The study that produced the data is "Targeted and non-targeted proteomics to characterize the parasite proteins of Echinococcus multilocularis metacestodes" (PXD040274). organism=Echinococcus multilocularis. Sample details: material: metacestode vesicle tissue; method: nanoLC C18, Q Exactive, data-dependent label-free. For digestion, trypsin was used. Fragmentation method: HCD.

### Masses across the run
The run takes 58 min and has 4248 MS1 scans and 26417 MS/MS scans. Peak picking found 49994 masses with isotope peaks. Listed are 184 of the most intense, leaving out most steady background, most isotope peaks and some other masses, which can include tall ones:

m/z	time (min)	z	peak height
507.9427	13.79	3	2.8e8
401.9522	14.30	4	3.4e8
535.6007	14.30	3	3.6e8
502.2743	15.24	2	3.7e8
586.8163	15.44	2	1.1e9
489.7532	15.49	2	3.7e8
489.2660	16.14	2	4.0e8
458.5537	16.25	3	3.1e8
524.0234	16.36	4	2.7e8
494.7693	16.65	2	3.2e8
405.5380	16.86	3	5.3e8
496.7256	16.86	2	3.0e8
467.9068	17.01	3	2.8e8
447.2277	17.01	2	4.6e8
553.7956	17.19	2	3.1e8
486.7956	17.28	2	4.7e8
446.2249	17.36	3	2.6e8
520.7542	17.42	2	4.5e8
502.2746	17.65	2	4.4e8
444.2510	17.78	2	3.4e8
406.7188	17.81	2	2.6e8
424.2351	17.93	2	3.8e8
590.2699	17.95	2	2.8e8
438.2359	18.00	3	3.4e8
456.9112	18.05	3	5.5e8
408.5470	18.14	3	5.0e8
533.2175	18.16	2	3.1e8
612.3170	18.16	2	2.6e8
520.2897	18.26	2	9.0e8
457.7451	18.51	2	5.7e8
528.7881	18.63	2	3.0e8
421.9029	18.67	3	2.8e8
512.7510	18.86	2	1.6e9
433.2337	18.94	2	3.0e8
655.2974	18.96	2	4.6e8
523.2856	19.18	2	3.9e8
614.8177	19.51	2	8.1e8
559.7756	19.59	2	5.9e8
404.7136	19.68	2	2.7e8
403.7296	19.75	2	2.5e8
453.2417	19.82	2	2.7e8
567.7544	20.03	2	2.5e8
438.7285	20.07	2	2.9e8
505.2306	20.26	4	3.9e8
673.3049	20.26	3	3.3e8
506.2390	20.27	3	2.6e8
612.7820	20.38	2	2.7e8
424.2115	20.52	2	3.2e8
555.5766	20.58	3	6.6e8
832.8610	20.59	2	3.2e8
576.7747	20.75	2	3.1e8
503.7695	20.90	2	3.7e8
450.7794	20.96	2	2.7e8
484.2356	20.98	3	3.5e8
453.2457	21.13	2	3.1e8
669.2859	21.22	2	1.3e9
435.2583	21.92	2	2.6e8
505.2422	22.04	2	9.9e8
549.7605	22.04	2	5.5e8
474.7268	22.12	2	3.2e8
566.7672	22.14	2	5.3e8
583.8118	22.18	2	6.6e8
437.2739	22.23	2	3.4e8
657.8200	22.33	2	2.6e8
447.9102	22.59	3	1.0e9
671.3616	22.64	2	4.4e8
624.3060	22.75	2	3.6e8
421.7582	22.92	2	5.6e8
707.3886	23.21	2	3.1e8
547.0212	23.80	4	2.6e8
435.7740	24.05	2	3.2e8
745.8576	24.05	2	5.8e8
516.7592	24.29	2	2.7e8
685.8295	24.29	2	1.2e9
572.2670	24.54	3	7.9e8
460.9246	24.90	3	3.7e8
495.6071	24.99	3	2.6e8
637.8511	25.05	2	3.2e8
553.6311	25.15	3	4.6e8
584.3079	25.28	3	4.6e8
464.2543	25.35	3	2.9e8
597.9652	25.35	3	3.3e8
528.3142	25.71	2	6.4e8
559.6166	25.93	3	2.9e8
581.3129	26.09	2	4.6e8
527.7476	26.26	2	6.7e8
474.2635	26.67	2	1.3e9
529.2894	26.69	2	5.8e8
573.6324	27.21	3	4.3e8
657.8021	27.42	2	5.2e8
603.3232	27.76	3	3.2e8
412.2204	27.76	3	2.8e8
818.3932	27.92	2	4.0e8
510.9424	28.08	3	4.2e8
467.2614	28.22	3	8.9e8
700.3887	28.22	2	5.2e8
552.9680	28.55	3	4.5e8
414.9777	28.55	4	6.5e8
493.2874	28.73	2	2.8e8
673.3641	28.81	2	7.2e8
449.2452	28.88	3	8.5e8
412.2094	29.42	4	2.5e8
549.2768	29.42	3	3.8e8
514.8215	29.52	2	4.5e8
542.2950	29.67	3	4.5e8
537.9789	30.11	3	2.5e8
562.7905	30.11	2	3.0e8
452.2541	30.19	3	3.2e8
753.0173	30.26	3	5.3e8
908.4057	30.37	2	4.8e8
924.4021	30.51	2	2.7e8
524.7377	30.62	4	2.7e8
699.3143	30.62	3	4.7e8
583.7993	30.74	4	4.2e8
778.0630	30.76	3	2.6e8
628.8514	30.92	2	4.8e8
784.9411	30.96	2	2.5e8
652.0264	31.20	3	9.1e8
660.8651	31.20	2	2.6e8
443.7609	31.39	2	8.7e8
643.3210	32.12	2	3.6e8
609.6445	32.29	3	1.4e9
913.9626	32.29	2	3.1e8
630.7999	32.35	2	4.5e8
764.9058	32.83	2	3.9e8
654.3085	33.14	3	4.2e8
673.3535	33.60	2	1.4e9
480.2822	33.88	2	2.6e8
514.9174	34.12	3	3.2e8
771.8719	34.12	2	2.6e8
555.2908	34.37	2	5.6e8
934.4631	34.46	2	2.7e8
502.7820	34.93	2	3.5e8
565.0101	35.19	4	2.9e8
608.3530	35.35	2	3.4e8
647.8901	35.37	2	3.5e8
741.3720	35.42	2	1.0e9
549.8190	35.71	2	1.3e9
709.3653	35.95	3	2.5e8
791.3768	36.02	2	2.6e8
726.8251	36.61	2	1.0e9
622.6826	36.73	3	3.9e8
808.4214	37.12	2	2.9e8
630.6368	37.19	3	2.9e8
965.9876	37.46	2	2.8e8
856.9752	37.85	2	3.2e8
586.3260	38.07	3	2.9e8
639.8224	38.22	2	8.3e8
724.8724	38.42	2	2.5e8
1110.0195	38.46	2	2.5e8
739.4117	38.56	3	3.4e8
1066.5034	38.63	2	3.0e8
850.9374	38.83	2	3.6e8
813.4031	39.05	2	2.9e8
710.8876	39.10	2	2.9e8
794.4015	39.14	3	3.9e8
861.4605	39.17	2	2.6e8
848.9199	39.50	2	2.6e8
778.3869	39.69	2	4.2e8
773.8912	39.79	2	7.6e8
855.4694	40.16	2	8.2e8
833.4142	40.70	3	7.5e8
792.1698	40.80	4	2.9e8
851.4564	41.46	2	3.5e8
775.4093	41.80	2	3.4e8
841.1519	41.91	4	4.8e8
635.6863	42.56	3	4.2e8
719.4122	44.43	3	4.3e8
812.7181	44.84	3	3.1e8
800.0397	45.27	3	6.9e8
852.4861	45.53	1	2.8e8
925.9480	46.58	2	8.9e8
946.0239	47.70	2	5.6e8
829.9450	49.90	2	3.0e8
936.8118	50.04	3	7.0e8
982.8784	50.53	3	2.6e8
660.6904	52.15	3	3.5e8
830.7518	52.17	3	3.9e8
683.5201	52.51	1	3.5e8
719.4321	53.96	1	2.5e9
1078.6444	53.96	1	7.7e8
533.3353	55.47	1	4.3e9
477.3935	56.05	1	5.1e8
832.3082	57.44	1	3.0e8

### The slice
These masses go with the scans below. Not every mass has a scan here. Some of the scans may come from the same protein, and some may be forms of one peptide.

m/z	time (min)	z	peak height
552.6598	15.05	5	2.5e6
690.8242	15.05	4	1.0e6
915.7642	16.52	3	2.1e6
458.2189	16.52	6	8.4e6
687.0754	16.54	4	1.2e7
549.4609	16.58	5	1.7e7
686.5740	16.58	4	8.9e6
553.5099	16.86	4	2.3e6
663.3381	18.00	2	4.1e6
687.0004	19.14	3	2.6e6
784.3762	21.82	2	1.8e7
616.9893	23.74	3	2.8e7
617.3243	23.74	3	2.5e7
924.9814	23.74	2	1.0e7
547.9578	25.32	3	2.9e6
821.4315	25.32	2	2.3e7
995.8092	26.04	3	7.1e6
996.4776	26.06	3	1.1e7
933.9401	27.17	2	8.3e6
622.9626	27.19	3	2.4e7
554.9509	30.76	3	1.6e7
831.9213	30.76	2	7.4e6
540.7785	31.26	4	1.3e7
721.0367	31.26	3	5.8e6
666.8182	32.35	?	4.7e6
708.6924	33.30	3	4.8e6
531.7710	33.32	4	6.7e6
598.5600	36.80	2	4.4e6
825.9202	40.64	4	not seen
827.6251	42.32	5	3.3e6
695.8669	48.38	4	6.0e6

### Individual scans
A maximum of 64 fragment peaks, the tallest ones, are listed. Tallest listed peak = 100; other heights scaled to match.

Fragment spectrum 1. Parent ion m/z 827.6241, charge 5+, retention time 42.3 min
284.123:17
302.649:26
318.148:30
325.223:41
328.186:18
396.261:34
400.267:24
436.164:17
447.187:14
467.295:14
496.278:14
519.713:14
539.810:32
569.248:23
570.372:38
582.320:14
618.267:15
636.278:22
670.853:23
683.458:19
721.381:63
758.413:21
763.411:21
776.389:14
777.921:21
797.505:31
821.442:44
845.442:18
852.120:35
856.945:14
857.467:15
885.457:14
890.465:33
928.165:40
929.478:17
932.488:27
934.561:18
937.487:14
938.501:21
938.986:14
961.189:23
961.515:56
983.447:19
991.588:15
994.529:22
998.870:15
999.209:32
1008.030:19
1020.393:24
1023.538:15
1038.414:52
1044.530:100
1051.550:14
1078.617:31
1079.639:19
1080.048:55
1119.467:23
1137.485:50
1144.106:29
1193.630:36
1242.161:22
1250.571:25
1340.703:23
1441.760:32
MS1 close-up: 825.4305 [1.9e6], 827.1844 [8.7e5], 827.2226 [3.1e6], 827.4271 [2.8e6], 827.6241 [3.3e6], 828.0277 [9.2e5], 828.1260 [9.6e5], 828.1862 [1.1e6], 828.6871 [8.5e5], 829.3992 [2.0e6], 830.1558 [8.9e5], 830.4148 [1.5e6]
Interpretation: FQC(+57.02)SLTEDGVLVLDAPVKAPDYASITFDSGHNLGIRPK picked at isotope +3 [almost certain, 99%]
Source protein: Major egg antigen p40 (EmuJ_000236400, A0A087W1D6)
Fragment matches:
internal DAP 284.123
internal PVK 325.223
internal VLD 328.186
internal APVK 396.261
y3 400.267
b3 436.164
internal APDY 447.187
y10²⁺ 539.810
y5 570.372
b5-H2O 618.267
b5 636.278
y12²⁺ 670.853
y6 683.458
y13²⁺ 721.381
y14²⁺ 777.921
y7 797.505
y15²⁺ 821.442
y24³⁺ 852.120
y16²⁺ 856.945
y25³⁺ 890.465
y26³⁺ 928.165
y17-H2O²⁺ 929.478
y8 934.561
y17²⁺ 938.501
y27³⁺ 961.189
y9 991.588
y28³⁺ 998.870
y28³⁺+i 999.209
b9-H2O 1020.393
b9 1038.414
y19²⁺ 1044.530
y10 1078.617
y20²⁺ 1080.048
b10-H2O 1119.467
b10 1137.485
y21²⁺ 1144.106
y11 1193.630
y23²⁺ 1242.161
b11 1250.571
y12 1340.703
y13 1441.760

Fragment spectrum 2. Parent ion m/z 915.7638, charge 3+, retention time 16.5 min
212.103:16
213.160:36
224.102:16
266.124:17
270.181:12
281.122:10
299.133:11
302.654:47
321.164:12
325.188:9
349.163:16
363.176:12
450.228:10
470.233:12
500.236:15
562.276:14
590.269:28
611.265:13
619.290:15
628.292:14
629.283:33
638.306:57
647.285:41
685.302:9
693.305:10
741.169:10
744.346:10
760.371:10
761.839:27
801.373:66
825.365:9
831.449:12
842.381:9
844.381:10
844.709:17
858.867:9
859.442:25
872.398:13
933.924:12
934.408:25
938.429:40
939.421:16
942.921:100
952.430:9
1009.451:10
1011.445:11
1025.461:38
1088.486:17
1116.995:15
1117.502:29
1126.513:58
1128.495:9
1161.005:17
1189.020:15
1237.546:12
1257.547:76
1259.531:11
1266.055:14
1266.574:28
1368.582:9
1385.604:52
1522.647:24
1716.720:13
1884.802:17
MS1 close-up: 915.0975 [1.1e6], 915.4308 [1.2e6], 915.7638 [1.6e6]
Interpretation: VLGPGSGPGHPAGHHQMTSHYSTSSTR picked at isotope +2 [almost certain, 99%]
Source protein: Major egg antigen p40 (EmuJ_000236400, A0A087W1D6)
Fragment matches:
internal GPG 212.103
b2 213.160
internal HQ 266.124
b3 270.181
internal GPGS 299.133
internal LGPG 325.188
internal GPGH 349.163
internal GHPA 363.176
y4 450.228
internal PAGHH 500.236
internal PAGHHQ 628.292
y11²⁺ 629.283
y6 638.306
y12²⁺ 693.305
y13²⁺ 761.839
y7 801.373
y24³⁺ 825.365
a10 831.449
y15²⁺ 858.867
b10 859.442
y17-H2O²⁺ 933.924
y17-NH3²⁺ 934.408
y8 938.429
y17²⁺ 942.921
y18²⁺ 1011.445
y9 1025.461
y20²⁺ 1088.486
y21²⁺ 1116.995
y21²⁺+i 1117.502
y10 1126.513
y23²⁺ 1189.020
y24²⁺ 1237.546
y11 1257.547
y25²⁺ 1266.055
y12-NH3 1368.582
y12 1385.604
y13 1522.647
y15 1716.720

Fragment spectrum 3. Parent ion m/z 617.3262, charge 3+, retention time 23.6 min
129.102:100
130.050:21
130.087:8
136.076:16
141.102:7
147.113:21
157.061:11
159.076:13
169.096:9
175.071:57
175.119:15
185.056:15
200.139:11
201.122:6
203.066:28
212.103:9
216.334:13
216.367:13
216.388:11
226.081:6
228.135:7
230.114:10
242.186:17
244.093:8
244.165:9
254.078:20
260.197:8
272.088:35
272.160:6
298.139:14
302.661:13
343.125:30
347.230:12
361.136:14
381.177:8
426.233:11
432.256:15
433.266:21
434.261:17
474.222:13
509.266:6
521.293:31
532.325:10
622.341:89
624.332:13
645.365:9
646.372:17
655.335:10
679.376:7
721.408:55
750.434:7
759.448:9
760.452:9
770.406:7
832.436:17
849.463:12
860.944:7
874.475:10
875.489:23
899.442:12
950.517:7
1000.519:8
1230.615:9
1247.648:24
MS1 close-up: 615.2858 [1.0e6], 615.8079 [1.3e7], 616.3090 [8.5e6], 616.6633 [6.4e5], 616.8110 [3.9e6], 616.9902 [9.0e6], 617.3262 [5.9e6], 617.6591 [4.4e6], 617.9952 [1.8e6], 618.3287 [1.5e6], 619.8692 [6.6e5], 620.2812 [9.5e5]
Interpretation: DSSALKPAETQVTSSSLK picked at isotope +1 [almost certain, 99%]
Source protein: Major egg antigen p40 (EmuJ_000236400, A0A087W1D6)
Fragment matches:
y1-H2O 129.102
y1-NH3 130.087
internal PA-CO 141.102
y1 147.113
internal SA 159.076
internal PA 169.096
a2 175.071
b2-H2O 185.056
internal QV-CO 200.139
internal VT 201.122
b2 203.066
internal TQ-H2O 212.103
internal QV 228.135
internal TQ 230.114
y2-H2O 242.186
y2 260.197
b3-H2O 272.088
internal SAL 272.160
internal PAE 298.139
b4-H2O 343.125
y3 347.230
b4 361.136
internal KPAE 426.233
y4 434.261
b5 474.222
y5 521.293
y6 622.341
y12²⁺ 624.332
y13-H2O²⁺ 679.376
y7 721.408
b8 770.406
y8-NH3 832.436
y8 849.463
b9 899.442
y9 950.517
y12-NH3 1230.615
y12 1247.648

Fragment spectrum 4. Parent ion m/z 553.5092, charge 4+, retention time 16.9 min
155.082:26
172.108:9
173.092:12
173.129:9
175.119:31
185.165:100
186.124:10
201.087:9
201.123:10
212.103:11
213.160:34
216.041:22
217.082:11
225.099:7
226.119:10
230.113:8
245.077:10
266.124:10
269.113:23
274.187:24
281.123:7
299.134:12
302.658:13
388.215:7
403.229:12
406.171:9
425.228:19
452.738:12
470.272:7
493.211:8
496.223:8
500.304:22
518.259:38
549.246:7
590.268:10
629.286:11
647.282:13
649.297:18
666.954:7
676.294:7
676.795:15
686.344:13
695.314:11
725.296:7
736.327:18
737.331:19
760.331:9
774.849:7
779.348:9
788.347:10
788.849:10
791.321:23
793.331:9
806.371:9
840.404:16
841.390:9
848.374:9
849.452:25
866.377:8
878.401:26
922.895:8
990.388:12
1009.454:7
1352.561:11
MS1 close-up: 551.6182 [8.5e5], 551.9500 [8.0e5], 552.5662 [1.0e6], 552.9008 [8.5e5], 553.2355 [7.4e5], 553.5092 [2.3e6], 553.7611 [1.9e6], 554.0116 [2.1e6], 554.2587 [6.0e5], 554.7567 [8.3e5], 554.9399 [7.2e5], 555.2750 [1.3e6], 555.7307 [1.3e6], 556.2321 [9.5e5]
Interpretation: VLGPGSGPGHPAGHHQMTSHYS [highly likely, 90%]
Source protein: Major egg antigen p40 (EmuJ_000236400, A0A087W1D6)
Fragment matches:
a2 185.165
internal GPG 212.103
b2 213.160
internal PAG 226.119
internal AGH 266.124
y2 269.113
internal GPGS 299.134
y3 406.171
y4 493.211
p-NH3⁴⁺ 549.246
y20³⁺ 666.954
y12²⁺ 676.795
y6 725.296
y13-H2O²⁺ 736.327
y18²⁺ 922.895
y12 1352.561

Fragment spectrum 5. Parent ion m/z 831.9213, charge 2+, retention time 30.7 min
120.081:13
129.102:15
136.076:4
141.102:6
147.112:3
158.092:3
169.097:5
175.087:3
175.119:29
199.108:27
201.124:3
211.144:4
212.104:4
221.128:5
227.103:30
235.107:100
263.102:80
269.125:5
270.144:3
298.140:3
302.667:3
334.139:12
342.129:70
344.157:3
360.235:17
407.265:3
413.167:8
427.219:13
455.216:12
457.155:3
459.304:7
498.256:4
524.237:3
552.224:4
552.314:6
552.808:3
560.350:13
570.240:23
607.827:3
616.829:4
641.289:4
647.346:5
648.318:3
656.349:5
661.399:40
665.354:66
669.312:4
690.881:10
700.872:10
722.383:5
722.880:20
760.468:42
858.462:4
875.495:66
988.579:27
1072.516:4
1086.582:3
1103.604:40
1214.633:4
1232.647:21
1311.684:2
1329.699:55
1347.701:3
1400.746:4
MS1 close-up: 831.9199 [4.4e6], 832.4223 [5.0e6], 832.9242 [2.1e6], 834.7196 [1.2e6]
Interpretation: DFAPEDIDVTTVGKR [almost certain, 99%]
Source protein: Major egg antigen p40 (EmuJ_000236400, A0A087W1D6)
Fragment matches:
immonium F 120.081
internal AP-CO 141.102
y1-NH3 158.092
internal AP 169.097
y1 175.119
internal PE-CO 199.108
internal VT 201.124
internal PE 227.103
a2 235.107
b2 263.102
internal APE 298.140
b3 334.139
internal PED 342.129
y3 360.235
internal APED 413.167
internal PEDI 455.216
y4 459.304
y5 560.350
internal PEDID 570.240
y11-H2O²⁺ 607.827
y11²⁺ 616.829
y12-H2O²⁺ 656.349
y6 661.399
y12²⁺ 665.354
internal PEDIDV 669.312
y13²⁺ 700.872
y7 760.468
y8-NH3 858.462
y8 875.495
y9 988.579
y10-NH3 1086.582
y10 1103.604
y11-H2O 1214.633
y11 1232.647
y12-H2O 1311.684
y12 1329.699
y13 1400.746

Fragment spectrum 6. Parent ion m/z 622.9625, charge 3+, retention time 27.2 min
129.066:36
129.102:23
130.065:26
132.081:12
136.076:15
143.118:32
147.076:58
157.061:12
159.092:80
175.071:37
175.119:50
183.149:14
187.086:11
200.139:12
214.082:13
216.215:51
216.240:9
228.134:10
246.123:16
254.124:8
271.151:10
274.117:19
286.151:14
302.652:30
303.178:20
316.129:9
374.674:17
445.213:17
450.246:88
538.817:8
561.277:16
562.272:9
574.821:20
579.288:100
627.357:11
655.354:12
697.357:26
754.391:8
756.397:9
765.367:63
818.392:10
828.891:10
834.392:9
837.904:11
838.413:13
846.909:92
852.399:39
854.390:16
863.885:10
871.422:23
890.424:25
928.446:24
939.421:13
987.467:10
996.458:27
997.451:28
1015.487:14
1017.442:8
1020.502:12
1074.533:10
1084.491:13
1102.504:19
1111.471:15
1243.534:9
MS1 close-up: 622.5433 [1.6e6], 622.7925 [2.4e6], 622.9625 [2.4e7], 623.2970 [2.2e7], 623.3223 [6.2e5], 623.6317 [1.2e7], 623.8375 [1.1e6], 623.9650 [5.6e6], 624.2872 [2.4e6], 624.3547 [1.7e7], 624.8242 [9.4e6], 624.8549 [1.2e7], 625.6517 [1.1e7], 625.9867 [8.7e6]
Interpretation: SSGGRPLTDGSSWEFQR [almost certain, 99%]
Source protein: Major egg antigen p40 (EmuJ_000236400, A0A087W1D6)
Fragment matches:
a2 147.076
b2-H2O 157.061
immonium W 159.092
b2 175.071
y1 175.119
b3-H2O 214.082
internal SW-CO 246.123
internal GGR 271.151
internal SW 274.117
y2-NH3 286.151
y2 303.178
internal WE 316.129
y5-NH3²⁺ 374.674
b5 445.213
y3 450.246
y4-H2O 561.277
y4 579.288
a7 627.357
b7 655.354
b8 756.397
y5 765.367
y14²⁺ 818.392
y6-H2O 834.392
y15-H2O²⁺ 837.904
y15-H2O²⁺+i 838.413
y15²⁺ 846.909
y6 852.399
b9-NH3 854.390
b9 871.422
y16²⁺ 890.424
b10 928.446
y7 939.421
y8 996.458
b11 1015.487
b12-H2O 1084.491
b12 1102.504
y9 1111.471

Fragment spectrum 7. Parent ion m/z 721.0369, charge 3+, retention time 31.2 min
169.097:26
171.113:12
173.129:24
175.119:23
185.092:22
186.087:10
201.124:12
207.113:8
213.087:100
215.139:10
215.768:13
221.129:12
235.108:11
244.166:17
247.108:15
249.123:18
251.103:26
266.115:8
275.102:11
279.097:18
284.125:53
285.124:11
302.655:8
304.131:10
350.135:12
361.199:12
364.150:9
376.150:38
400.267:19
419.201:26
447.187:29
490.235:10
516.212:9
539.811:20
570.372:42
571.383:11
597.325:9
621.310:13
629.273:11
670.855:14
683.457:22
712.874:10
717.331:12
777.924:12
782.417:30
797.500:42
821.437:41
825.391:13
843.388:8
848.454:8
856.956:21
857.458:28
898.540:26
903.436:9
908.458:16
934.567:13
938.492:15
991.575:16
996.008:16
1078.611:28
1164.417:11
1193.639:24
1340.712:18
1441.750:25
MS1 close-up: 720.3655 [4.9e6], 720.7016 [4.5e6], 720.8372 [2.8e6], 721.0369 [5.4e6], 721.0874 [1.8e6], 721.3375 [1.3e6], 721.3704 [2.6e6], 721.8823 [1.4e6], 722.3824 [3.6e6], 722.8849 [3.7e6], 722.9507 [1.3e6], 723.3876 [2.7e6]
Interpretation: APDYASITFDSGHNLGIRPK picked at isotope +2 [almost certain, 99%]
Source protein: Major egg antigen p40 (EmuJ_000236400, A0A087W1D6)
Fragment matches:
b2 169.097
internal LG 171.113
internal SI-CO 173.129
internal PD-CO 185.092
internal SI 201.124
internal YA-CO 207.113
internal PD 213.087
internal IT 215.139
internal TF-CO 221.129
internal YA 235.108
y2 244.166
internal TF 249.123
internal DY-CO 251.103
b3-H2O 266.115
internal DY 279.097
b3 284.125
internal DYA 350.135
internal TFD 364.150
internal PDY 376.150
y3 400.267
b4 447.187
y10²⁺ 539.811
y5 570.372
y11²⁺ 597.325
y12²⁺ 670.855
y6 683.457
y13-NH3²⁺ 712.874
y14²⁺ 777.924
y7 797.500
y15²⁺ 821.437
y16-NH3²⁺ 848.454
y16²⁺ 856.956
y16²⁺+i 857.458
y8 934.567
y17²⁺ 938.492
y9 991.575
y18²⁺ 996.008
y10 1078.611
y11 1193.639
y12 1340.712
y13 1441.750

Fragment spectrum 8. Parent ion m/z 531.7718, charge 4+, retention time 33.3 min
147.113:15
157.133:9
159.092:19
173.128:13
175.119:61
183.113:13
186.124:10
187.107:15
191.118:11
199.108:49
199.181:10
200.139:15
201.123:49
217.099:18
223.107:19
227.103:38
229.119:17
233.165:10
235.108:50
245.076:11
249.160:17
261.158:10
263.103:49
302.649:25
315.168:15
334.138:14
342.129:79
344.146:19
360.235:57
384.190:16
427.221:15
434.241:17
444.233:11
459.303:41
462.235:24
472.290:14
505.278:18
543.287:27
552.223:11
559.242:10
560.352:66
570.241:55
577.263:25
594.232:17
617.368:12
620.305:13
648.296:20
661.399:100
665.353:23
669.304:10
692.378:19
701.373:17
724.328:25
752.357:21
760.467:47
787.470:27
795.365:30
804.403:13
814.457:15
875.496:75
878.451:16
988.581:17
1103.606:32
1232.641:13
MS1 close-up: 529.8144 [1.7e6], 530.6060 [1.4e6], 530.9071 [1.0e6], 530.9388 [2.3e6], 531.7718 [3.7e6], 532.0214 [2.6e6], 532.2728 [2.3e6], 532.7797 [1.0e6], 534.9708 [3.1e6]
Relative to scan 5, the neutral mass is about 461.23 Da heavier. The peaks in common include scan 5's y5, y6, y7, y8, y9, y10, y11 and y12²⁺. Moved by the same mass: scan 5's b2 to 724.328 (b6 here), b3 to 795.365 (b7 here).
Interpretation: FDAKDFAPEDIDVTTVGKR [almost certain, 99%]
Source protein: Major egg antigen p40 (EmuJ_000236400, A0A087W1D6)
Fragment matches:
internal VT-CO 173.128
y1 175.119
internal VT-H2O 183.113
internal GK 186.124
internal PE-CO 199.108
internal AK 200.139
internal VT 201.123
b4-NH3²⁺ 223.107
internal PE 227.103
internal DI 229.119
a2 235.108
internal ED 245.076
b2 263.103
internal DAK 315.168
b3 334.138
internal PED 342.129
internal DID 344.146
y3 360.235
a4 434.241
y4 459.303
b4 462.235
y5 560.352
internal PEDID 570.241
b5 577.263
y6 661.399
y12²⁺ 665.353
b6 724.328
y7 760.467
b7 795.365
y8 875.496
y9 988.581
y10 1103.606
y11 1232.641

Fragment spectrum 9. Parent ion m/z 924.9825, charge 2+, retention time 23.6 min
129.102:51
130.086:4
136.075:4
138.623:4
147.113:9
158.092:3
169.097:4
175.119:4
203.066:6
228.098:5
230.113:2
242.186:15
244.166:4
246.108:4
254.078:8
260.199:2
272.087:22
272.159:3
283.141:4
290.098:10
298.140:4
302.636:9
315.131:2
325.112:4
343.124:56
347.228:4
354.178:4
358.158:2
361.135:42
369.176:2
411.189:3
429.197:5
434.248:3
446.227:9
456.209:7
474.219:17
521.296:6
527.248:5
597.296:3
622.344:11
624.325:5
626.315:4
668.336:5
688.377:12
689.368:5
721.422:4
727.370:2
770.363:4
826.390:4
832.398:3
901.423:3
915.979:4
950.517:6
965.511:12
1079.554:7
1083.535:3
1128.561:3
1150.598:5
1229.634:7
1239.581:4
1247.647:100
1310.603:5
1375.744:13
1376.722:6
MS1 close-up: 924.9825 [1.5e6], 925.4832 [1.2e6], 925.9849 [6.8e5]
Interpretation: DSSALKPAETQVTSSSLK [almost certain, 99%]
Source protein: Major egg antigen p40 (EmuJ_000236400, A0A087W1D6)
Fragment matches:
y1-H2O 129.102
y1-NH3 130.086
y1 147.113
internal PA 169.097
b2 203.066
internal SSA-H2O 228.098
internal TQ 230.113
y2-H2O 242.186
internal SSA 246.108
y2 260.199
b3-H2O 272.087
internal SAL 272.159
b3 290.098
internal PAE 298.140
b4-H2O 343.124
y3 347.228
b4 361.135
a5 446.227
b5-H2O 456.209
b5 474.219
y5 521.296
internal PAETQ 527.248
y6 622.344
y12²⁺ 624.325
internal PAETQV 626.315
y13²⁺ 688.377
y7 721.422
p-H2O²⁺ 915.979
y9 950.517
y10 1079.554
b11 1128.561
y11 1150.598
y12-H2O 1229.634
y12 1247.647
y13 1375.744

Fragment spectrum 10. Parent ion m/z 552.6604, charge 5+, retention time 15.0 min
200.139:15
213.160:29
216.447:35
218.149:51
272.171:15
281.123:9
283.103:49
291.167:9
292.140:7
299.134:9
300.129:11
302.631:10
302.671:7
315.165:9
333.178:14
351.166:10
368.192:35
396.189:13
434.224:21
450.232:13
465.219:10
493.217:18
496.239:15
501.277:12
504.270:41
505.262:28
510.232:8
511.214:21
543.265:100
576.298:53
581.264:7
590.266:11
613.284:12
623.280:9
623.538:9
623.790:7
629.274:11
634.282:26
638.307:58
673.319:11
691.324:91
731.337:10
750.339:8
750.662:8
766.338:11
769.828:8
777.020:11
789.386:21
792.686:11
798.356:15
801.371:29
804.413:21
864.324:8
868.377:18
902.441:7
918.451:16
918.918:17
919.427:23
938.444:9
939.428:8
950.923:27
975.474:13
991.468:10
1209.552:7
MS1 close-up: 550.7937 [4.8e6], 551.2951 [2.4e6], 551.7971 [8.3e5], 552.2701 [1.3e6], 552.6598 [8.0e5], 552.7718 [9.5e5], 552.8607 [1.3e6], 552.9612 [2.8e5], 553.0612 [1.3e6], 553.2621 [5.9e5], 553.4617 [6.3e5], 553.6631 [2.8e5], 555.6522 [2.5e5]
Interpretation: VLGPGSGPGHPAGHHQM(+15.99)TSHYSTSSTR [highly likely, 90%]
Source protein: Major egg antigen p40 (EmuJ_000236400, A0A087W1D6)
Fragment matches:
b2 213.160
internal PGH 292.140
internal GPGS 299.134
internal PGSGP 396.189
y4 450.232
b16³⁺ 496.239
b12-H2O²⁺ 505.262
y25⁵⁺ 510.232
y17³⁺ 634.282
y6 638.307
y20³⁺ 731.337
y21³⁺ 750.339
y13²⁺ 769.828
y23³⁺ 798.356
y7 801.371
y17-CH4SO²⁺ 918.918
y17-CH4SO²⁺+i 919.427
y8 938.444
y17²⁺ 950.923
y11-CH4SO 1209.552
Apparently also in the isolation window: QGNIDAATDAK (2+, m/z 552.27): y2 218.149, b3 300.129, y3 333.178, y4 434.224, y6 576.298, y7 691.324, y8 804.413, y9 918.451, y10 975.474

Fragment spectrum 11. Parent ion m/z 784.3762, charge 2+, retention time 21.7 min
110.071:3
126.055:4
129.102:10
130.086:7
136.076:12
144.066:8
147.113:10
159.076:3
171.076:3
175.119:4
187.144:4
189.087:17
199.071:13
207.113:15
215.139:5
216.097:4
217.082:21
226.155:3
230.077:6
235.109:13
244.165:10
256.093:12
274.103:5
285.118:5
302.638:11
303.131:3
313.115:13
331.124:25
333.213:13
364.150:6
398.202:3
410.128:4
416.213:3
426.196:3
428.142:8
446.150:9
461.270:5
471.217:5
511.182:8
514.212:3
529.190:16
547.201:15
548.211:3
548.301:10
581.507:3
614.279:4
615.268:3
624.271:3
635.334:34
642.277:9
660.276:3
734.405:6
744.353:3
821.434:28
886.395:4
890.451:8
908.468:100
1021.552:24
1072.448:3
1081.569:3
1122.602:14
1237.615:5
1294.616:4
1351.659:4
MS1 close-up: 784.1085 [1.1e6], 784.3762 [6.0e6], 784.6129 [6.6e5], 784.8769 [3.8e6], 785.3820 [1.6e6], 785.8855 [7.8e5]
Interpretation: DTGGDTISSVSSQSVK [almost certain, 99%]
Source protein: Major egg antigen p40 (EmuJ_000236400, A0A087W1D6)
Fragment matches:
y1-H2O 129.102
y1-NH3 130.086
y1 147.113
internal TG 159.076
internal TI-CO 187.144
a2 189.087
b2-H2O 199.071
internal TI 215.139
internal SQ 216.097
b2 217.082
internal GGD 230.077
b3-H2O 256.093
b3 274.103
a4 303.131
b4-H2O 313.115
b4 331.124
y3 333.213
b5-H2O 428.142
b5 446.150
y4 461.270
b6-H2O 529.190
b6 547.201
y5 548.301
y6 635.334
b7-H2O 642.277
b7 660.276
y7 734.405
y8 821.434
y9-H2O 890.451
y9 908.468
y10 1021.552
y11 1122.602
y12 1237.615
y14 1351.659

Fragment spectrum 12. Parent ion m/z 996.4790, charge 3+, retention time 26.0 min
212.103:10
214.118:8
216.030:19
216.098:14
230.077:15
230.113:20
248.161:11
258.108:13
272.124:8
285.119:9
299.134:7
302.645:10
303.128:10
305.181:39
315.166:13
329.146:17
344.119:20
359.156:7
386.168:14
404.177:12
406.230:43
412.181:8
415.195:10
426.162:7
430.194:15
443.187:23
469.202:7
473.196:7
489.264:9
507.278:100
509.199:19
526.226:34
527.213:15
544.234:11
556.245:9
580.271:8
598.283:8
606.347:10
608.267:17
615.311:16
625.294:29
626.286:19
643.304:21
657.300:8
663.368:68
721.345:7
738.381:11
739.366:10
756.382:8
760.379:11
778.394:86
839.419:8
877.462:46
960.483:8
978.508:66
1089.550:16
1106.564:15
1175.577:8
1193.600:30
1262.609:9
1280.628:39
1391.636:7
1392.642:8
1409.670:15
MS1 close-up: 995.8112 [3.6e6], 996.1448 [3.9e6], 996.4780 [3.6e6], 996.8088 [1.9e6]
Interpretation: TVNDGGVITSNTSTTQESSQTVDGVTTGTK picked at isotope +2 [almost certain, 98%]
Source protein: Major egg antigen p40 (EmuJ_000236400, A0A087W1D6)
Fragment matches:
internal TQ-H2O 212.103
internal VN 214.118
internal NT 216.098
internal ND 230.077
internal TQ 230.113
y2 248.161
internal QE 258.108
internal VDG 272.124
internal TSN-H2O 285.119
internal TSN 303.128
y3 305.181
b3 315.166
internal VND 329.146
internal NDGG 344.119
internal TQE 359.156
internal VNDG 386.168
internal TSNT 404.177
y4 406.230
b4-H2O 412.181
b4 430.194
b5-H2O 469.202
y5-H2O 489.264
y5 507.278
b6-H2O 526.226
b6-NH3 527.213
b6 544.234
y6 606.347
a7 615.311
b7-H2O 625.294
b7 643.304
y7 663.368
b8-H2O 738.381
b8-NH3 739.366
b8 756.382
y8-H2O 760.379
y8 778.394
b9-H2O 839.419
y9 877.462
y10 978.508
y11-NH3 1089.550
y11 1106.564
y12 1193.600
y13 1280.628
y14-NH3 1392.642
y14 1409.670

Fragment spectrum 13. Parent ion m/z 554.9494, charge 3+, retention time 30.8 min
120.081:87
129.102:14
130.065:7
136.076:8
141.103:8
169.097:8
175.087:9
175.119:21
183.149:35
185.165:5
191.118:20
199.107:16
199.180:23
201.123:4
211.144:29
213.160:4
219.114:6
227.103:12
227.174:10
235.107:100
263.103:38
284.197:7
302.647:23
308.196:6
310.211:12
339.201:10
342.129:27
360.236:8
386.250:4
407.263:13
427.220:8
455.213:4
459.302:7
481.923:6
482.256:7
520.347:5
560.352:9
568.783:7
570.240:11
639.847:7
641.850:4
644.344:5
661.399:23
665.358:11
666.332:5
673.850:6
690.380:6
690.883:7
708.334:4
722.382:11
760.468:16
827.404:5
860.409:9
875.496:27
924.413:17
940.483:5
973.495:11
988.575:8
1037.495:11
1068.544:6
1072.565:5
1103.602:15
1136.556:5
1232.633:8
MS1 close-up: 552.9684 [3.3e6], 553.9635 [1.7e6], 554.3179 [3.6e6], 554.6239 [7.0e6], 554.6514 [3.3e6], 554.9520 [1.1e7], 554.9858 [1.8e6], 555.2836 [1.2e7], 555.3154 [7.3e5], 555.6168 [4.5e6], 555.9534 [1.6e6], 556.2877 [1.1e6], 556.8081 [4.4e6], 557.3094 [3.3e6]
The same neutral mass as scan 5, in a different charge state and at about the same time. The peaks in common include that scan's y4, y5, y6, y7, y8, y9, y10 and y12²⁺.
Interpretation: DFAPEDIDVTTVGKR [almost certain, 99%]
Source protein: Major egg antigen p40 (EmuJ_000236400, A0A087W1D6)
Fragment matches:
immonium F 120.081
internal AP-CO 141.103
internal AP 169.097
y1 175.119
internal FA-CO 191.118
internal PE-CO 199.107
internal VT 201.123
internal FA 219.114
internal PE 227.103
a2 235.107
b2 263.103
internal PED 342.129
y3 360.236
internal PEDI 455.213
y4 459.302
y5 560.352
internal PEDID 570.240
y6 661.399
y12²⁺ 665.358
y7 760.468
y8 875.496
y9 988.575
y10 1103.602

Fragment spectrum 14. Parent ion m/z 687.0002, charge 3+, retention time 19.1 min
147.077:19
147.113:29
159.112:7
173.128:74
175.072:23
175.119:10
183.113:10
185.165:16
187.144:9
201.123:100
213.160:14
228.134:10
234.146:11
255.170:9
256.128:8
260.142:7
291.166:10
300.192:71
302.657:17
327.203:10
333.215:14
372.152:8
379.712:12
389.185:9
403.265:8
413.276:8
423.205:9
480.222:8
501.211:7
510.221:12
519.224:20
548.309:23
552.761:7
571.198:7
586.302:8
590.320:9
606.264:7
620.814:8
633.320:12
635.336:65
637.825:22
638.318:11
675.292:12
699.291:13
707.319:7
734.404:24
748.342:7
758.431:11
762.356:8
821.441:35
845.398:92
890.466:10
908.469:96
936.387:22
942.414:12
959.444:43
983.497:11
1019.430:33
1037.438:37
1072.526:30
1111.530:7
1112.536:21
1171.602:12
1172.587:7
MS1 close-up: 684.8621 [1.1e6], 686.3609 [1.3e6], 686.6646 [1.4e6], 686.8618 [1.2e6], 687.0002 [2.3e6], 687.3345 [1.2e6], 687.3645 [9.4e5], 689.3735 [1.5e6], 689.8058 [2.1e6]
Interpretation: SSSTKDTGGDTISSVSSQSVK picked at isotope +1 [almost certain, 99%]
Source protein: Major egg antigen p40 (EmuJ_000236400, A0A087W1D6)
Fragment matches:
a2 147.077
y1 147.113
b2 175.072
y3 333.215
b11-H2O²⁺ 510.221
b11²⁺ 519.224
y5 548.309
y6 635.336
b7 707.319
y7 734.404
y8 821.441
y9-H2O 890.466
y9 908.469
b10 936.387
b11-H2O 1019.430
b11 1037.438

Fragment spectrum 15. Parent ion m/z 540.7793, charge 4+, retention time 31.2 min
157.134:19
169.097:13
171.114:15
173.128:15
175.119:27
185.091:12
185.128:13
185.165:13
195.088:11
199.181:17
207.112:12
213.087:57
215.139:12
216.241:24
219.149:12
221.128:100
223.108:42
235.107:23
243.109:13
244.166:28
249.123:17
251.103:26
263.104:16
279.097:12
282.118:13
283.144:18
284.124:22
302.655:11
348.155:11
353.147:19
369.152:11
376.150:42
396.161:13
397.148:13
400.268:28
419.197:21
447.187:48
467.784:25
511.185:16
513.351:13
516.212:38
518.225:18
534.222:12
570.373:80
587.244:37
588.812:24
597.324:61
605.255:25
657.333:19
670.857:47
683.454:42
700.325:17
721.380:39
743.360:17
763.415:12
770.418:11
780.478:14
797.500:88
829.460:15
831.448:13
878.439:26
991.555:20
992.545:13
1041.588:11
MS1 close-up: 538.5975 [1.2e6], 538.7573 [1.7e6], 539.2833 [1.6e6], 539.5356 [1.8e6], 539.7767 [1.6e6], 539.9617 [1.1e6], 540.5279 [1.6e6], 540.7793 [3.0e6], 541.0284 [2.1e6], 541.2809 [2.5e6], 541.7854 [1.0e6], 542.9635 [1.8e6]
Interpretation: APDYASITFDSGHNLGIRPK picked at isotope +1 [almost certain, 99%]
Source protein: Major egg antigen p40 (EmuJ_000236400, A0A087W1D6)
Fragment matches:
b2 169.097
internal LG 171.114
internal PD-CO 185.091
internal GH 195.088
internal YA-CO 207.112
internal PD 213.087
internal IT 215.139
internal TF-CO 221.128
internal YA 235.107
y2 244.166
internal TF 249.123
internal DY-CO 251.103
internal FD 263.104
internal DY 279.097
internal SGH 282.118
b3 284.124
internal PDY 376.150
internal SGHN 396.161
internal DSGH 397.148
y3 400.268
b4 447.187
y8²⁺ 467.784
y4 513.351
b5 518.225
internal PDYAS 534.222
y5 570.373
b6-H2O 587.244
y11-NH3²⁺ 588.812
y11²⁺ 597.324
b6 605.255
y12²⁺ 670.857
y6 683.454
b7-H2O 700.325
y13²⁺ 721.380
y7-NH3 780.478
y7 797.500

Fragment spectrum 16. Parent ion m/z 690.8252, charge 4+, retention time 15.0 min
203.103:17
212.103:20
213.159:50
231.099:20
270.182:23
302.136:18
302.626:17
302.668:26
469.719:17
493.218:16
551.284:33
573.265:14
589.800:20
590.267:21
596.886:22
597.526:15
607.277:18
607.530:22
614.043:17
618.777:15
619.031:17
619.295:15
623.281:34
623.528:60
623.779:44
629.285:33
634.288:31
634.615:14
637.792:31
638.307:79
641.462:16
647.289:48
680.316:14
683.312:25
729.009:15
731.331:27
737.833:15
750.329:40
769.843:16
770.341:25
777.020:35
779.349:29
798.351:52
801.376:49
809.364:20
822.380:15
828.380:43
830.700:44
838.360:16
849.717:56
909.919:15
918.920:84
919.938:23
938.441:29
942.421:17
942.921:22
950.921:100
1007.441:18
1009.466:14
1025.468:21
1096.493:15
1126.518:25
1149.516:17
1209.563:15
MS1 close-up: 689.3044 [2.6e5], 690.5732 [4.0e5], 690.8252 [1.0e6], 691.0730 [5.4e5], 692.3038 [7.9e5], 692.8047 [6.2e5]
Interpretation: VLGPGSGPGHPAGHHQM(+15.99)TSHYSTSSTR picked at isotope +1 [almost certain, 98%]
Source protein: Major egg antigen p40 (EmuJ_000236400, A0A087W1D6)
Fragment matches:
internal GPG 212.103
b2 213.159
b3 270.182
y8²⁺ 469.719
y5 551.284
y24⁴⁺ 623.281
y24⁴⁺+i 623.528
y24⁴⁺+2i 623.779
y17³⁺ 634.288
y6 638.307
y20³⁺ 731.331
y21³⁺ 750.329
y13²⁺ 769.843
y13²⁺+i 770.341
y22³⁺ 779.349
y23³⁺ 798.351
y7 801.376
y24³⁺ 830.700
y14²⁺ 838.360
y25³⁺ 849.717
y17-CH4SO²⁺ 918.920
y8 938.441
y17-NH3²⁺ 942.421
y17-NH3²⁺+i 942.921
y17²⁺ 950.921
y9-H2O 1007.441
y9 1025.468
y20²⁺ 1096.493
y10 1126.518

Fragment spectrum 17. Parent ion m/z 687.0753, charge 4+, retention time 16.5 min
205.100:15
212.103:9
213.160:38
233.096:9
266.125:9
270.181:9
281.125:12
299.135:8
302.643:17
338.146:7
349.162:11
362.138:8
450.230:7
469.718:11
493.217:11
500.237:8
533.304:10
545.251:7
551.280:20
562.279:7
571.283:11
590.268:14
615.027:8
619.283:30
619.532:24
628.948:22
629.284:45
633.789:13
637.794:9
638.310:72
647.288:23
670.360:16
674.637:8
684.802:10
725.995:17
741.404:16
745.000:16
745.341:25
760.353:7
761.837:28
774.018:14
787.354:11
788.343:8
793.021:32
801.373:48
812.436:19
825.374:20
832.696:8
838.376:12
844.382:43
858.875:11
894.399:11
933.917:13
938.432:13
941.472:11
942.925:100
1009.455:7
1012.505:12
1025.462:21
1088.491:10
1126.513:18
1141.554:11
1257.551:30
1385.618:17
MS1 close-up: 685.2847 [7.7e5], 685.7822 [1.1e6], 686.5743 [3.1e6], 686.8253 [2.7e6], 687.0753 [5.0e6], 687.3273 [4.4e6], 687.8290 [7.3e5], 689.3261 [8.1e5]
Interpretation: VLGPGSGPGHPAGHHQMTSHYSTSSTR picked at isotope +2 [almost certain, 99%]
Source protein: Major egg antigen p40 (EmuJ_000236400, A0A087W1D6)
Fragment matches:
internal MT-CO 205.100
internal GPG 212.103
b2 213.160
internal MT 233.096
internal HQ 266.125
b3 270.181
internal GPGS 299.135
internal GPGH 349.162
y4 450.230
y8²⁺ 469.718
internal PAGHH 500.237
y5 551.280
y24⁴⁺ 619.283
y24⁴⁺+i 619.532
y17³⁺ 628.948
y11²⁺ 629.284
y6 638.310
y18³⁺ 674.637
y12-NH3²⁺ 684.802
y20³⁺ 725.995
y21³⁺ 745.000
y13²⁺ 761.837
y22³⁺ 774.018
y23³⁺ 793.021
y7 801.373
y24³⁺ 825.374
y25³⁺ 844.382
y15²⁺ 858.875
y16²⁺ 894.399
y17-H2O²⁺ 933.917
y8 938.432
y17²⁺ 942.925
y9 1025.462
y20²⁺ 1088.491
y10 1126.513
y11 1257.551
y12 1385.618

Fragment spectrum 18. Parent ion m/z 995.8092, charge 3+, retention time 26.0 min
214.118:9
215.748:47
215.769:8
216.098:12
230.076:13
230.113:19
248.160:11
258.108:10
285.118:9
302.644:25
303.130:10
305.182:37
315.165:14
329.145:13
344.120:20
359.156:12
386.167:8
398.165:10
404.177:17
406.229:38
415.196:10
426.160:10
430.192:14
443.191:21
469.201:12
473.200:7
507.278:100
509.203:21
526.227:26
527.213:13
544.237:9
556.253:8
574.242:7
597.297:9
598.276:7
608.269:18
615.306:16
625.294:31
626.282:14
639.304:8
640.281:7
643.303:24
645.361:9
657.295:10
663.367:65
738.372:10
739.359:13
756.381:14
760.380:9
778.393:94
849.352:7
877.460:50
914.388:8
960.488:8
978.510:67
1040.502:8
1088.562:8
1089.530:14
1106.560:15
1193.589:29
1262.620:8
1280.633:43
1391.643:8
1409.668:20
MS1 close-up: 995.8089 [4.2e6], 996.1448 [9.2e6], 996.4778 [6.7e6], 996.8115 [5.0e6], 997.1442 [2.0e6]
Interpretation: TVNDGGVITSNTSTTQESSQTVDGVTTGTK [almost certain, 99%]
Source protein: Major egg antigen p40 (EmuJ_000236400, A0A087W1D6)
Fragment matches:
internal VN 214.118
internal NT 216.098
internal ND 230.076
internal TQ 230.113
y2 248.160
internal QE 258.108
internal TSN-H2O 285.118
internal TSN 303.130
y3 305.182
b3 315.165
internal VND 329.145
internal NDGG 344.120
internal TQE 359.156
internal VNDG 386.167
internal TSNT 404.177
y4 406.229
b4 430.192
b5-H2O 469.201
y5 507.278
b6-H2O 526.227
b6-NH3 527.213
b6 544.237
y12²⁺ 597.297
a7 615.306
b7-H2O 625.294
b7-NH3 626.282
b7 643.303
y7-H2O 645.361
y7 663.367
b8-H2O 738.372
b8-NH3 739.359
b8 756.381
y8-H2O 760.380
y8 778.393
y9 877.460
y10-H2O 960.488
y10 978.510
b11-H2O 1040.502
y11-H2O 1088.562
y11-NH3 1089.530
y11 1106.560
y12 1193.589
y13-H2O 1262.620
y13 1280.633
y14-H2O 1391.643
y14 1409.668

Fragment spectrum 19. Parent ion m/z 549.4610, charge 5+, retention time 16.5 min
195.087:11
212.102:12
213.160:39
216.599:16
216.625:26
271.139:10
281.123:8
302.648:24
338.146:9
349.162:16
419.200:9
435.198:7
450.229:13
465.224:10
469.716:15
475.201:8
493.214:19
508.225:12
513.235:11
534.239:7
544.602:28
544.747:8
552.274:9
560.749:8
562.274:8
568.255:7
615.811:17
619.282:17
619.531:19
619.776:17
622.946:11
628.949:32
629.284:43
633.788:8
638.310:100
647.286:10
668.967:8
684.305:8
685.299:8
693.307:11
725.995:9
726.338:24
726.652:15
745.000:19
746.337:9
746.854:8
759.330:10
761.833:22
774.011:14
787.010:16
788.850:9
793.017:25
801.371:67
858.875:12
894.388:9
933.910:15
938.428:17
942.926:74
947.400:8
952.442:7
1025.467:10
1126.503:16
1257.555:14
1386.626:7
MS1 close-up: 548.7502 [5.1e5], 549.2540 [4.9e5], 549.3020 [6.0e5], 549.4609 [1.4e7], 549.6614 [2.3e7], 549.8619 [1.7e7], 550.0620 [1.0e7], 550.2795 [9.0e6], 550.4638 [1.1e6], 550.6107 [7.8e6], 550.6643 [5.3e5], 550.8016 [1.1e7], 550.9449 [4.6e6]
Relative to scan 10, the neutral mass is about 16.00 Da lighter. The peaks in common include scan 10's b2, y4, y6, y7 and y8. Moved by the same mass, divided by the ion's charge: that scan's y13²⁺ to 761.833, y17²⁺ to 942.926, y17³⁺ to 628.949, y20³⁺ to 725.995, y21³⁺ to 745.000.
Interpretation: VLGPGSGPGHPAGHHQMTSHYSTSSTR [almost certain, 99%]
Source protein: Major egg antigen p40 (EmuJ_000236400, A0A087W1D6)
Fragment matches:
internal GH 195.087
internal GPG 212.102
b2 213.160
internal GPGH 349.162
y4 450.229
y8²⁺ 469.716
y13³⁺ 508.225
y9²⁺ 513.235
y17³⁺ 628.949
y11²⁺ 629.284
y6 638.310
y12-H2O²⁺ 684.305
y12²⁺ 693.307
y20³⁺ 725.995
y21³⁺ 745.000
y13²⁺ 761.833
y22³⁺ 774.011
y23³⁺ 793.017
y7 801.371
y15²⁺ 858.875
y16²⁺ 894.388
y17-H2O²⁺ 933.910
y8 938.428
y17²⁺ 942.926
y9 1025.467
y10 1126.503
y11 1257.555

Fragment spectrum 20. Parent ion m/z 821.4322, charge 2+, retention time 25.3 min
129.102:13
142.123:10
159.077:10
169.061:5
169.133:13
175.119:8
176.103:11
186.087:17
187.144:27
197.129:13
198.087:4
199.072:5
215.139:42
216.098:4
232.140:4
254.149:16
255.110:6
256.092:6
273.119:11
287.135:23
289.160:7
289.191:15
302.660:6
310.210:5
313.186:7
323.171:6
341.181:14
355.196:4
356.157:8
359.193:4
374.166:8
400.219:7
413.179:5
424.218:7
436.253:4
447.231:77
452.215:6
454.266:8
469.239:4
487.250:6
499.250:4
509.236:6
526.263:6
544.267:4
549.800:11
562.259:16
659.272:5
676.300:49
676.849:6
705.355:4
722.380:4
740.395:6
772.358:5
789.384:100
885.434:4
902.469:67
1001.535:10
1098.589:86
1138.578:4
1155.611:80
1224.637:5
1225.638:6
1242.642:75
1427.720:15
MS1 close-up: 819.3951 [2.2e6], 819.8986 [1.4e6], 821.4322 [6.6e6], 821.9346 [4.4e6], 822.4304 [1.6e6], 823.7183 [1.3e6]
Interpretation: ITGQSGPVILNDGTGGR [almost certain, 99%]
Source protein: Major egg antigen p40 (EmuJ_000236400, A0A087W1D6)
Fragment matches:
internal TG 159.077
y1 175.119
internal GQ 186.087
a2 187.144
b2-H2O 197.129
internal QS-H2O 198.087
b2 215.139
internal QS 216.098
y2 232.140
b3-H2O 254.149
internal GQS-H2O 255.110
internal GQS 273.119
internal TGQ 287.135
y3 289.160
internal PVI 310.210
internal SGPV 341.181
internal TGQS 374.166
b4 400.219
y5 447.231
b5-H2O 469.239
b5 487.250
b6-H2O 526.263
b6 544.267
y11²⁺ 549.800
y6 562.259
y7-NH3 659.272
y7 676.300
y14-H2O²⁺ 676.849
y15-H2O²⁺ 705.355
b8-H2O 722.380
b8 740.395
y8-NH3 772.358
y8 789.384
y9-NH3 885.434
y9 902.469
y10 1001.535
y11 1098.589
y12-NH3 1138.578
y12 1155.611
y13-H2O 1224.637
y13-H2O+i 1225.638
y13 1242.642
y15 1427.720

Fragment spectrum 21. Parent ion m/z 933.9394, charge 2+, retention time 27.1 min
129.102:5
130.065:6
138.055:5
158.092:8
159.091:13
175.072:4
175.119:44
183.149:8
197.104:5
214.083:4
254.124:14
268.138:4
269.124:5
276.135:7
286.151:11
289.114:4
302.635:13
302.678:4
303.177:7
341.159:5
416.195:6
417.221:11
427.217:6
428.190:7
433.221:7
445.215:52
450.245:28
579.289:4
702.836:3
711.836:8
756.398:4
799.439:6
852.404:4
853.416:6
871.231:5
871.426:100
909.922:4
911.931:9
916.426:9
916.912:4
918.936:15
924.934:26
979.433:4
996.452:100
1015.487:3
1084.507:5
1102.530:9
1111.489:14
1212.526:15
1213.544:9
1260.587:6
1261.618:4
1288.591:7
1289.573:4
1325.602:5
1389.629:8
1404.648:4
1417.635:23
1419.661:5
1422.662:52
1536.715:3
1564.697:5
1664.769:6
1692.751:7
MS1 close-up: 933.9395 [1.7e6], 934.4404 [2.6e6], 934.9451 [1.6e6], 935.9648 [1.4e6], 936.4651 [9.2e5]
The same neutral mass as scan 6, in a different charge state and at about the same time. Shared peaks include that scan's b11, y1, y2, y3, y4, y6, y8 and y9.
Interpretation: SSGGRPLTDGSSWEFQR [almost certain, 99%]
Source protein: Major egg antigen p40 (EmuJ_000236400, A0A087W1D6)
Fragment matches:
y1-NH3 158.092
immonium W 159.091
b2 175.072
y1 175.119
b3-H2O 214.083
internal FQ 276.135
y2-NH3 286.151
b4 289.114
y2 303.177
a5 417.221
b9-H2O²⁺ 427.217
b5-NH3 428.190
y3-NH3 433.221
b5 445.215
y3 450.245
y4 579.289
y12-H2O²⁺ 702.836
y12²⁺ 711.836
b8 756.398
y6 852.404
b9-H2O 853.416
b9 871.426
p-H2O²⁺ 924.934
y8-NH3 979.433
y8 996.452
b11 1015.487
b12-H2O 1084.507
y9 1111.489
y10 1212.526
b13 1288.591
y11 1325.602
y12-H2O 1404.648
b14 1417.635
y12 1422.662
a15 1536.715
b15 1564.697
a16 1664.769
b16 1692.751

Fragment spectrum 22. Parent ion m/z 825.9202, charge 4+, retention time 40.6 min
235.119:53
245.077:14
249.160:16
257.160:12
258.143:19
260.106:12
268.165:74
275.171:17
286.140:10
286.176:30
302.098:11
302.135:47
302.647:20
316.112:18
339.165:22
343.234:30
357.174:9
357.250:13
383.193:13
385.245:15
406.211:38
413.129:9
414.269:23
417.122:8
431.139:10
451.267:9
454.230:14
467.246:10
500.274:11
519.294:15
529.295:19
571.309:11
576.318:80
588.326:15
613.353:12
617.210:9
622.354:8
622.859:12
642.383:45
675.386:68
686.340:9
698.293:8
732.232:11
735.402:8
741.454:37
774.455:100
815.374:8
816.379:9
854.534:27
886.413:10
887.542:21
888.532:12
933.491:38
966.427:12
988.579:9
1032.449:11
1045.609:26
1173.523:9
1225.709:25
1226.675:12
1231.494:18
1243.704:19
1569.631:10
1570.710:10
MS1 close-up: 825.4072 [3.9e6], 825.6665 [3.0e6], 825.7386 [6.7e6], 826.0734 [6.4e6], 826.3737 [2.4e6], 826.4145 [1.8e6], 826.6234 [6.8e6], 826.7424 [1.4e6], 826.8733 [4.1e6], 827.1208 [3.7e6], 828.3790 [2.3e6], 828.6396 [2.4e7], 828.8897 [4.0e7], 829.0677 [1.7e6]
Interpretation: SVDLPSSIDHEKFQC(+57.02)SLTEDGVLVLDAPVK picked at isotope +2 [highly likely, 90%]
Source protein: Major egg antigen p40 (EmuJ_000236400, A0A087W1D6)
Fragment matches:
b3 302.135
y3 343.234
y4 414.269
y5 529.295
y6 642.383
b7 686.340
y7 741.454
y8 854.534
b24³⁺ 886.413
b21²⁺ 1173.523

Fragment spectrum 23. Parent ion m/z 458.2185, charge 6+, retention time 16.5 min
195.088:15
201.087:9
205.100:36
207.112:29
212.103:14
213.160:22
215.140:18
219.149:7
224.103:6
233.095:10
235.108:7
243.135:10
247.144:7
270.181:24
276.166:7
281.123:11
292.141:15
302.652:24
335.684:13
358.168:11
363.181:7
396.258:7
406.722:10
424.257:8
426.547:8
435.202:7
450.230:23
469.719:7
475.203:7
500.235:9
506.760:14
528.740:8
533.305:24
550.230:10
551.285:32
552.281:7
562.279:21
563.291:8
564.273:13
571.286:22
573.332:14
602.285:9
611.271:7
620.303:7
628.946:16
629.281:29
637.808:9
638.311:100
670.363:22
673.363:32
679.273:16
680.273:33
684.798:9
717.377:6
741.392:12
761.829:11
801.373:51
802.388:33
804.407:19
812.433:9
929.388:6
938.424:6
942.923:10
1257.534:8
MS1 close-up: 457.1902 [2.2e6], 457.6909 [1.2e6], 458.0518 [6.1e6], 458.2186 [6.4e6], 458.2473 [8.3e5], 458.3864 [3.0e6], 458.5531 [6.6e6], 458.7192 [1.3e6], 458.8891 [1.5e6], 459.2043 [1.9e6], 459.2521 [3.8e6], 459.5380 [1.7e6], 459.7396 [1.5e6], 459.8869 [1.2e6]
Interpretation: VLGPGSGPGHPAGHHQMTSHYSTSSTR picked at isotope +1 [highly likely, 90%]
Source protein: Major egg antigen p40 (EmuJ_000236400, A0A087W1D6)
Fragment matches:
internal GPG 212.103
b2 213.160
b3 270.181
y2 276.166
internal PGH 292.141
a5 396.258
b5 424.257
y4 450.230
y8²⁺ 469.719
internal PAGHH 500.235
y5 551.285
y6-H2O 620.303
y17³⁺ 628.946
y11²⁺ 629.281
y6 638.311
y12-NH3²⁺ 684.798
y13²⁺ 761.829
y7 801.373
y8 938.424
y17²⁺ 942.923

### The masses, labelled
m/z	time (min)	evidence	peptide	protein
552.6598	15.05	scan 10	VLGPGSGPGHPAGHHQM(+15.99)TSHYSTSSTR	Major egg antigen p40 (A0A087W1D6)
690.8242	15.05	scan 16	VLGPGSGPGHPAGHHQM(+15.99)TSHYSTSSTR picked at isotope +1	Major egg antigen p40 (A0A087W1D6)
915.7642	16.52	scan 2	VLGPGSGPGHPAGHHQMTSHYSTSSTR picked at isotope +2	Major egg antigen p40 (A0A087W1D6)
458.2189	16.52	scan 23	VLGPGSGPGHPAGHHQMTSHYSTSSTR picked at isotope +1	Major egg antigen p40 (A0A087W1D6)
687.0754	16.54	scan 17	VLGPGSGPGHPAGHHQMTSHYSTSSTR picked at isotope +2	Major egg antigen p40 (A0A087W1D6)
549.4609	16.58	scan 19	VLGPGSGPGHPAGHHQMTSHYSTSSTR	Major egg antigen p40 (A0A087W1D6)
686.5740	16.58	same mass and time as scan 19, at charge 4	VLGPGSGPGHPAGHHQMTSHYSTSSTR	Major egg antigen p40 (A0A087W1D6)
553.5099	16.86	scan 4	VLGPGSGPGHPAGHHQMTSHYS	Major egg antigen p40 (A0A087W1D6)
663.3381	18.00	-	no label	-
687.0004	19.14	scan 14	SSSTKDTGGDTISSVSSQSVK picked at isotope +1	Major egg antigen p40 (A0A087W1D6)
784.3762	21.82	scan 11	DTGGDTISSVSSQSVK	Major egg antigen p40 (A0A087W1D6)
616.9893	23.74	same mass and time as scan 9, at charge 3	DSSALKPAETQVTSSSLK	Major egg antigen p40 (A0A087W1D6)
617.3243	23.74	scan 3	DSSALKPAETQVTSSSLK picked at isotope +1	Major egg antigen p40 (A0A087W1D6)
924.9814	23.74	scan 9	DSSALKPAETQVTSSSLK	Major egg antigen p40 (A0A087W1D6)
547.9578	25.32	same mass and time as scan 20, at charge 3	ITGQSGPVILNDGTGGR	Major egg antigen p40 (A0A087W1D6)
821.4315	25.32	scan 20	ITGQSGPVILNDGTGGR	Major egg antigen p40 (A0A087W1D6)
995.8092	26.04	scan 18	TVNDGGVITSNTSTTQESSQTVDGVTTGTK	Major egg antigen p40 (A0A087W1D6)
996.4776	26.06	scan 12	TVNDGGVITSNTSTTQESSQTVDGVTTGTK picked at isotope +2	Major egg antigen p40 (A0A087W1D6)
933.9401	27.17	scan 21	SSGGRPLTDGSSWEFQR	Major egg antigen p40 (A0A087W1D6)
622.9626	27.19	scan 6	SSGGRPLTDGSSWEFQR	Major egg antigen p40 (A0A087W1D6)
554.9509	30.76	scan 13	DFAPEDIDVTTVGKR	Major egg antigen p40 (A0A087W1D6)
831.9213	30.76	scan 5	DFAPEDIDVTTVGKR	Major egg antigen p40 (A0A087W1D6)
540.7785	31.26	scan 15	APDYASITFDSGHNLGIRPK picked at isotope +1	Major egg antigen p40 (A0A087W1D6)
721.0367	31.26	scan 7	APDYASITFDSGHNLGIRPK picked at isotope +2	Major egg antigen p40 (A0A087W1D6)
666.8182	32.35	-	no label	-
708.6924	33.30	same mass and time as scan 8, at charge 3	FDAKDFAPEDIDVTTVGKR	Major egg antigen p40 (A0A087W1D6)
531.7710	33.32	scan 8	FDAKDFAPEDIDVTTVGKR	Major egg antigen p40 (A0A087W1D6)
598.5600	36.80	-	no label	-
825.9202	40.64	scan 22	SVDLPSSIDHEKFQC(+57.02)SLTEDGVLVLDAPVK picked at isotope +2	Major egg antigen p40 (A0A087W1D6)
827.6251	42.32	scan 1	FQC(+57.02)SLTEDGVLVLDAPVKAPDYASITFDSGHNLGIRPK picked at isotope +3	Major egg antigen p40 (A0A087W1D6)
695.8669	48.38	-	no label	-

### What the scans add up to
- Scans 1, 2, 3, 4, 5, 6, 7, 8, 9, 10, 11, 12, 13, 14, 15, 16, 17, 18, 19, 20, 21, 22 and 23: 13 peptides of Major egg antigen p40 (EmuJ_000236400, A0A087W1D6). These scans cover residues 39-59, 64-80, 153-209, 270-288 and 311-395 of its 482 residues.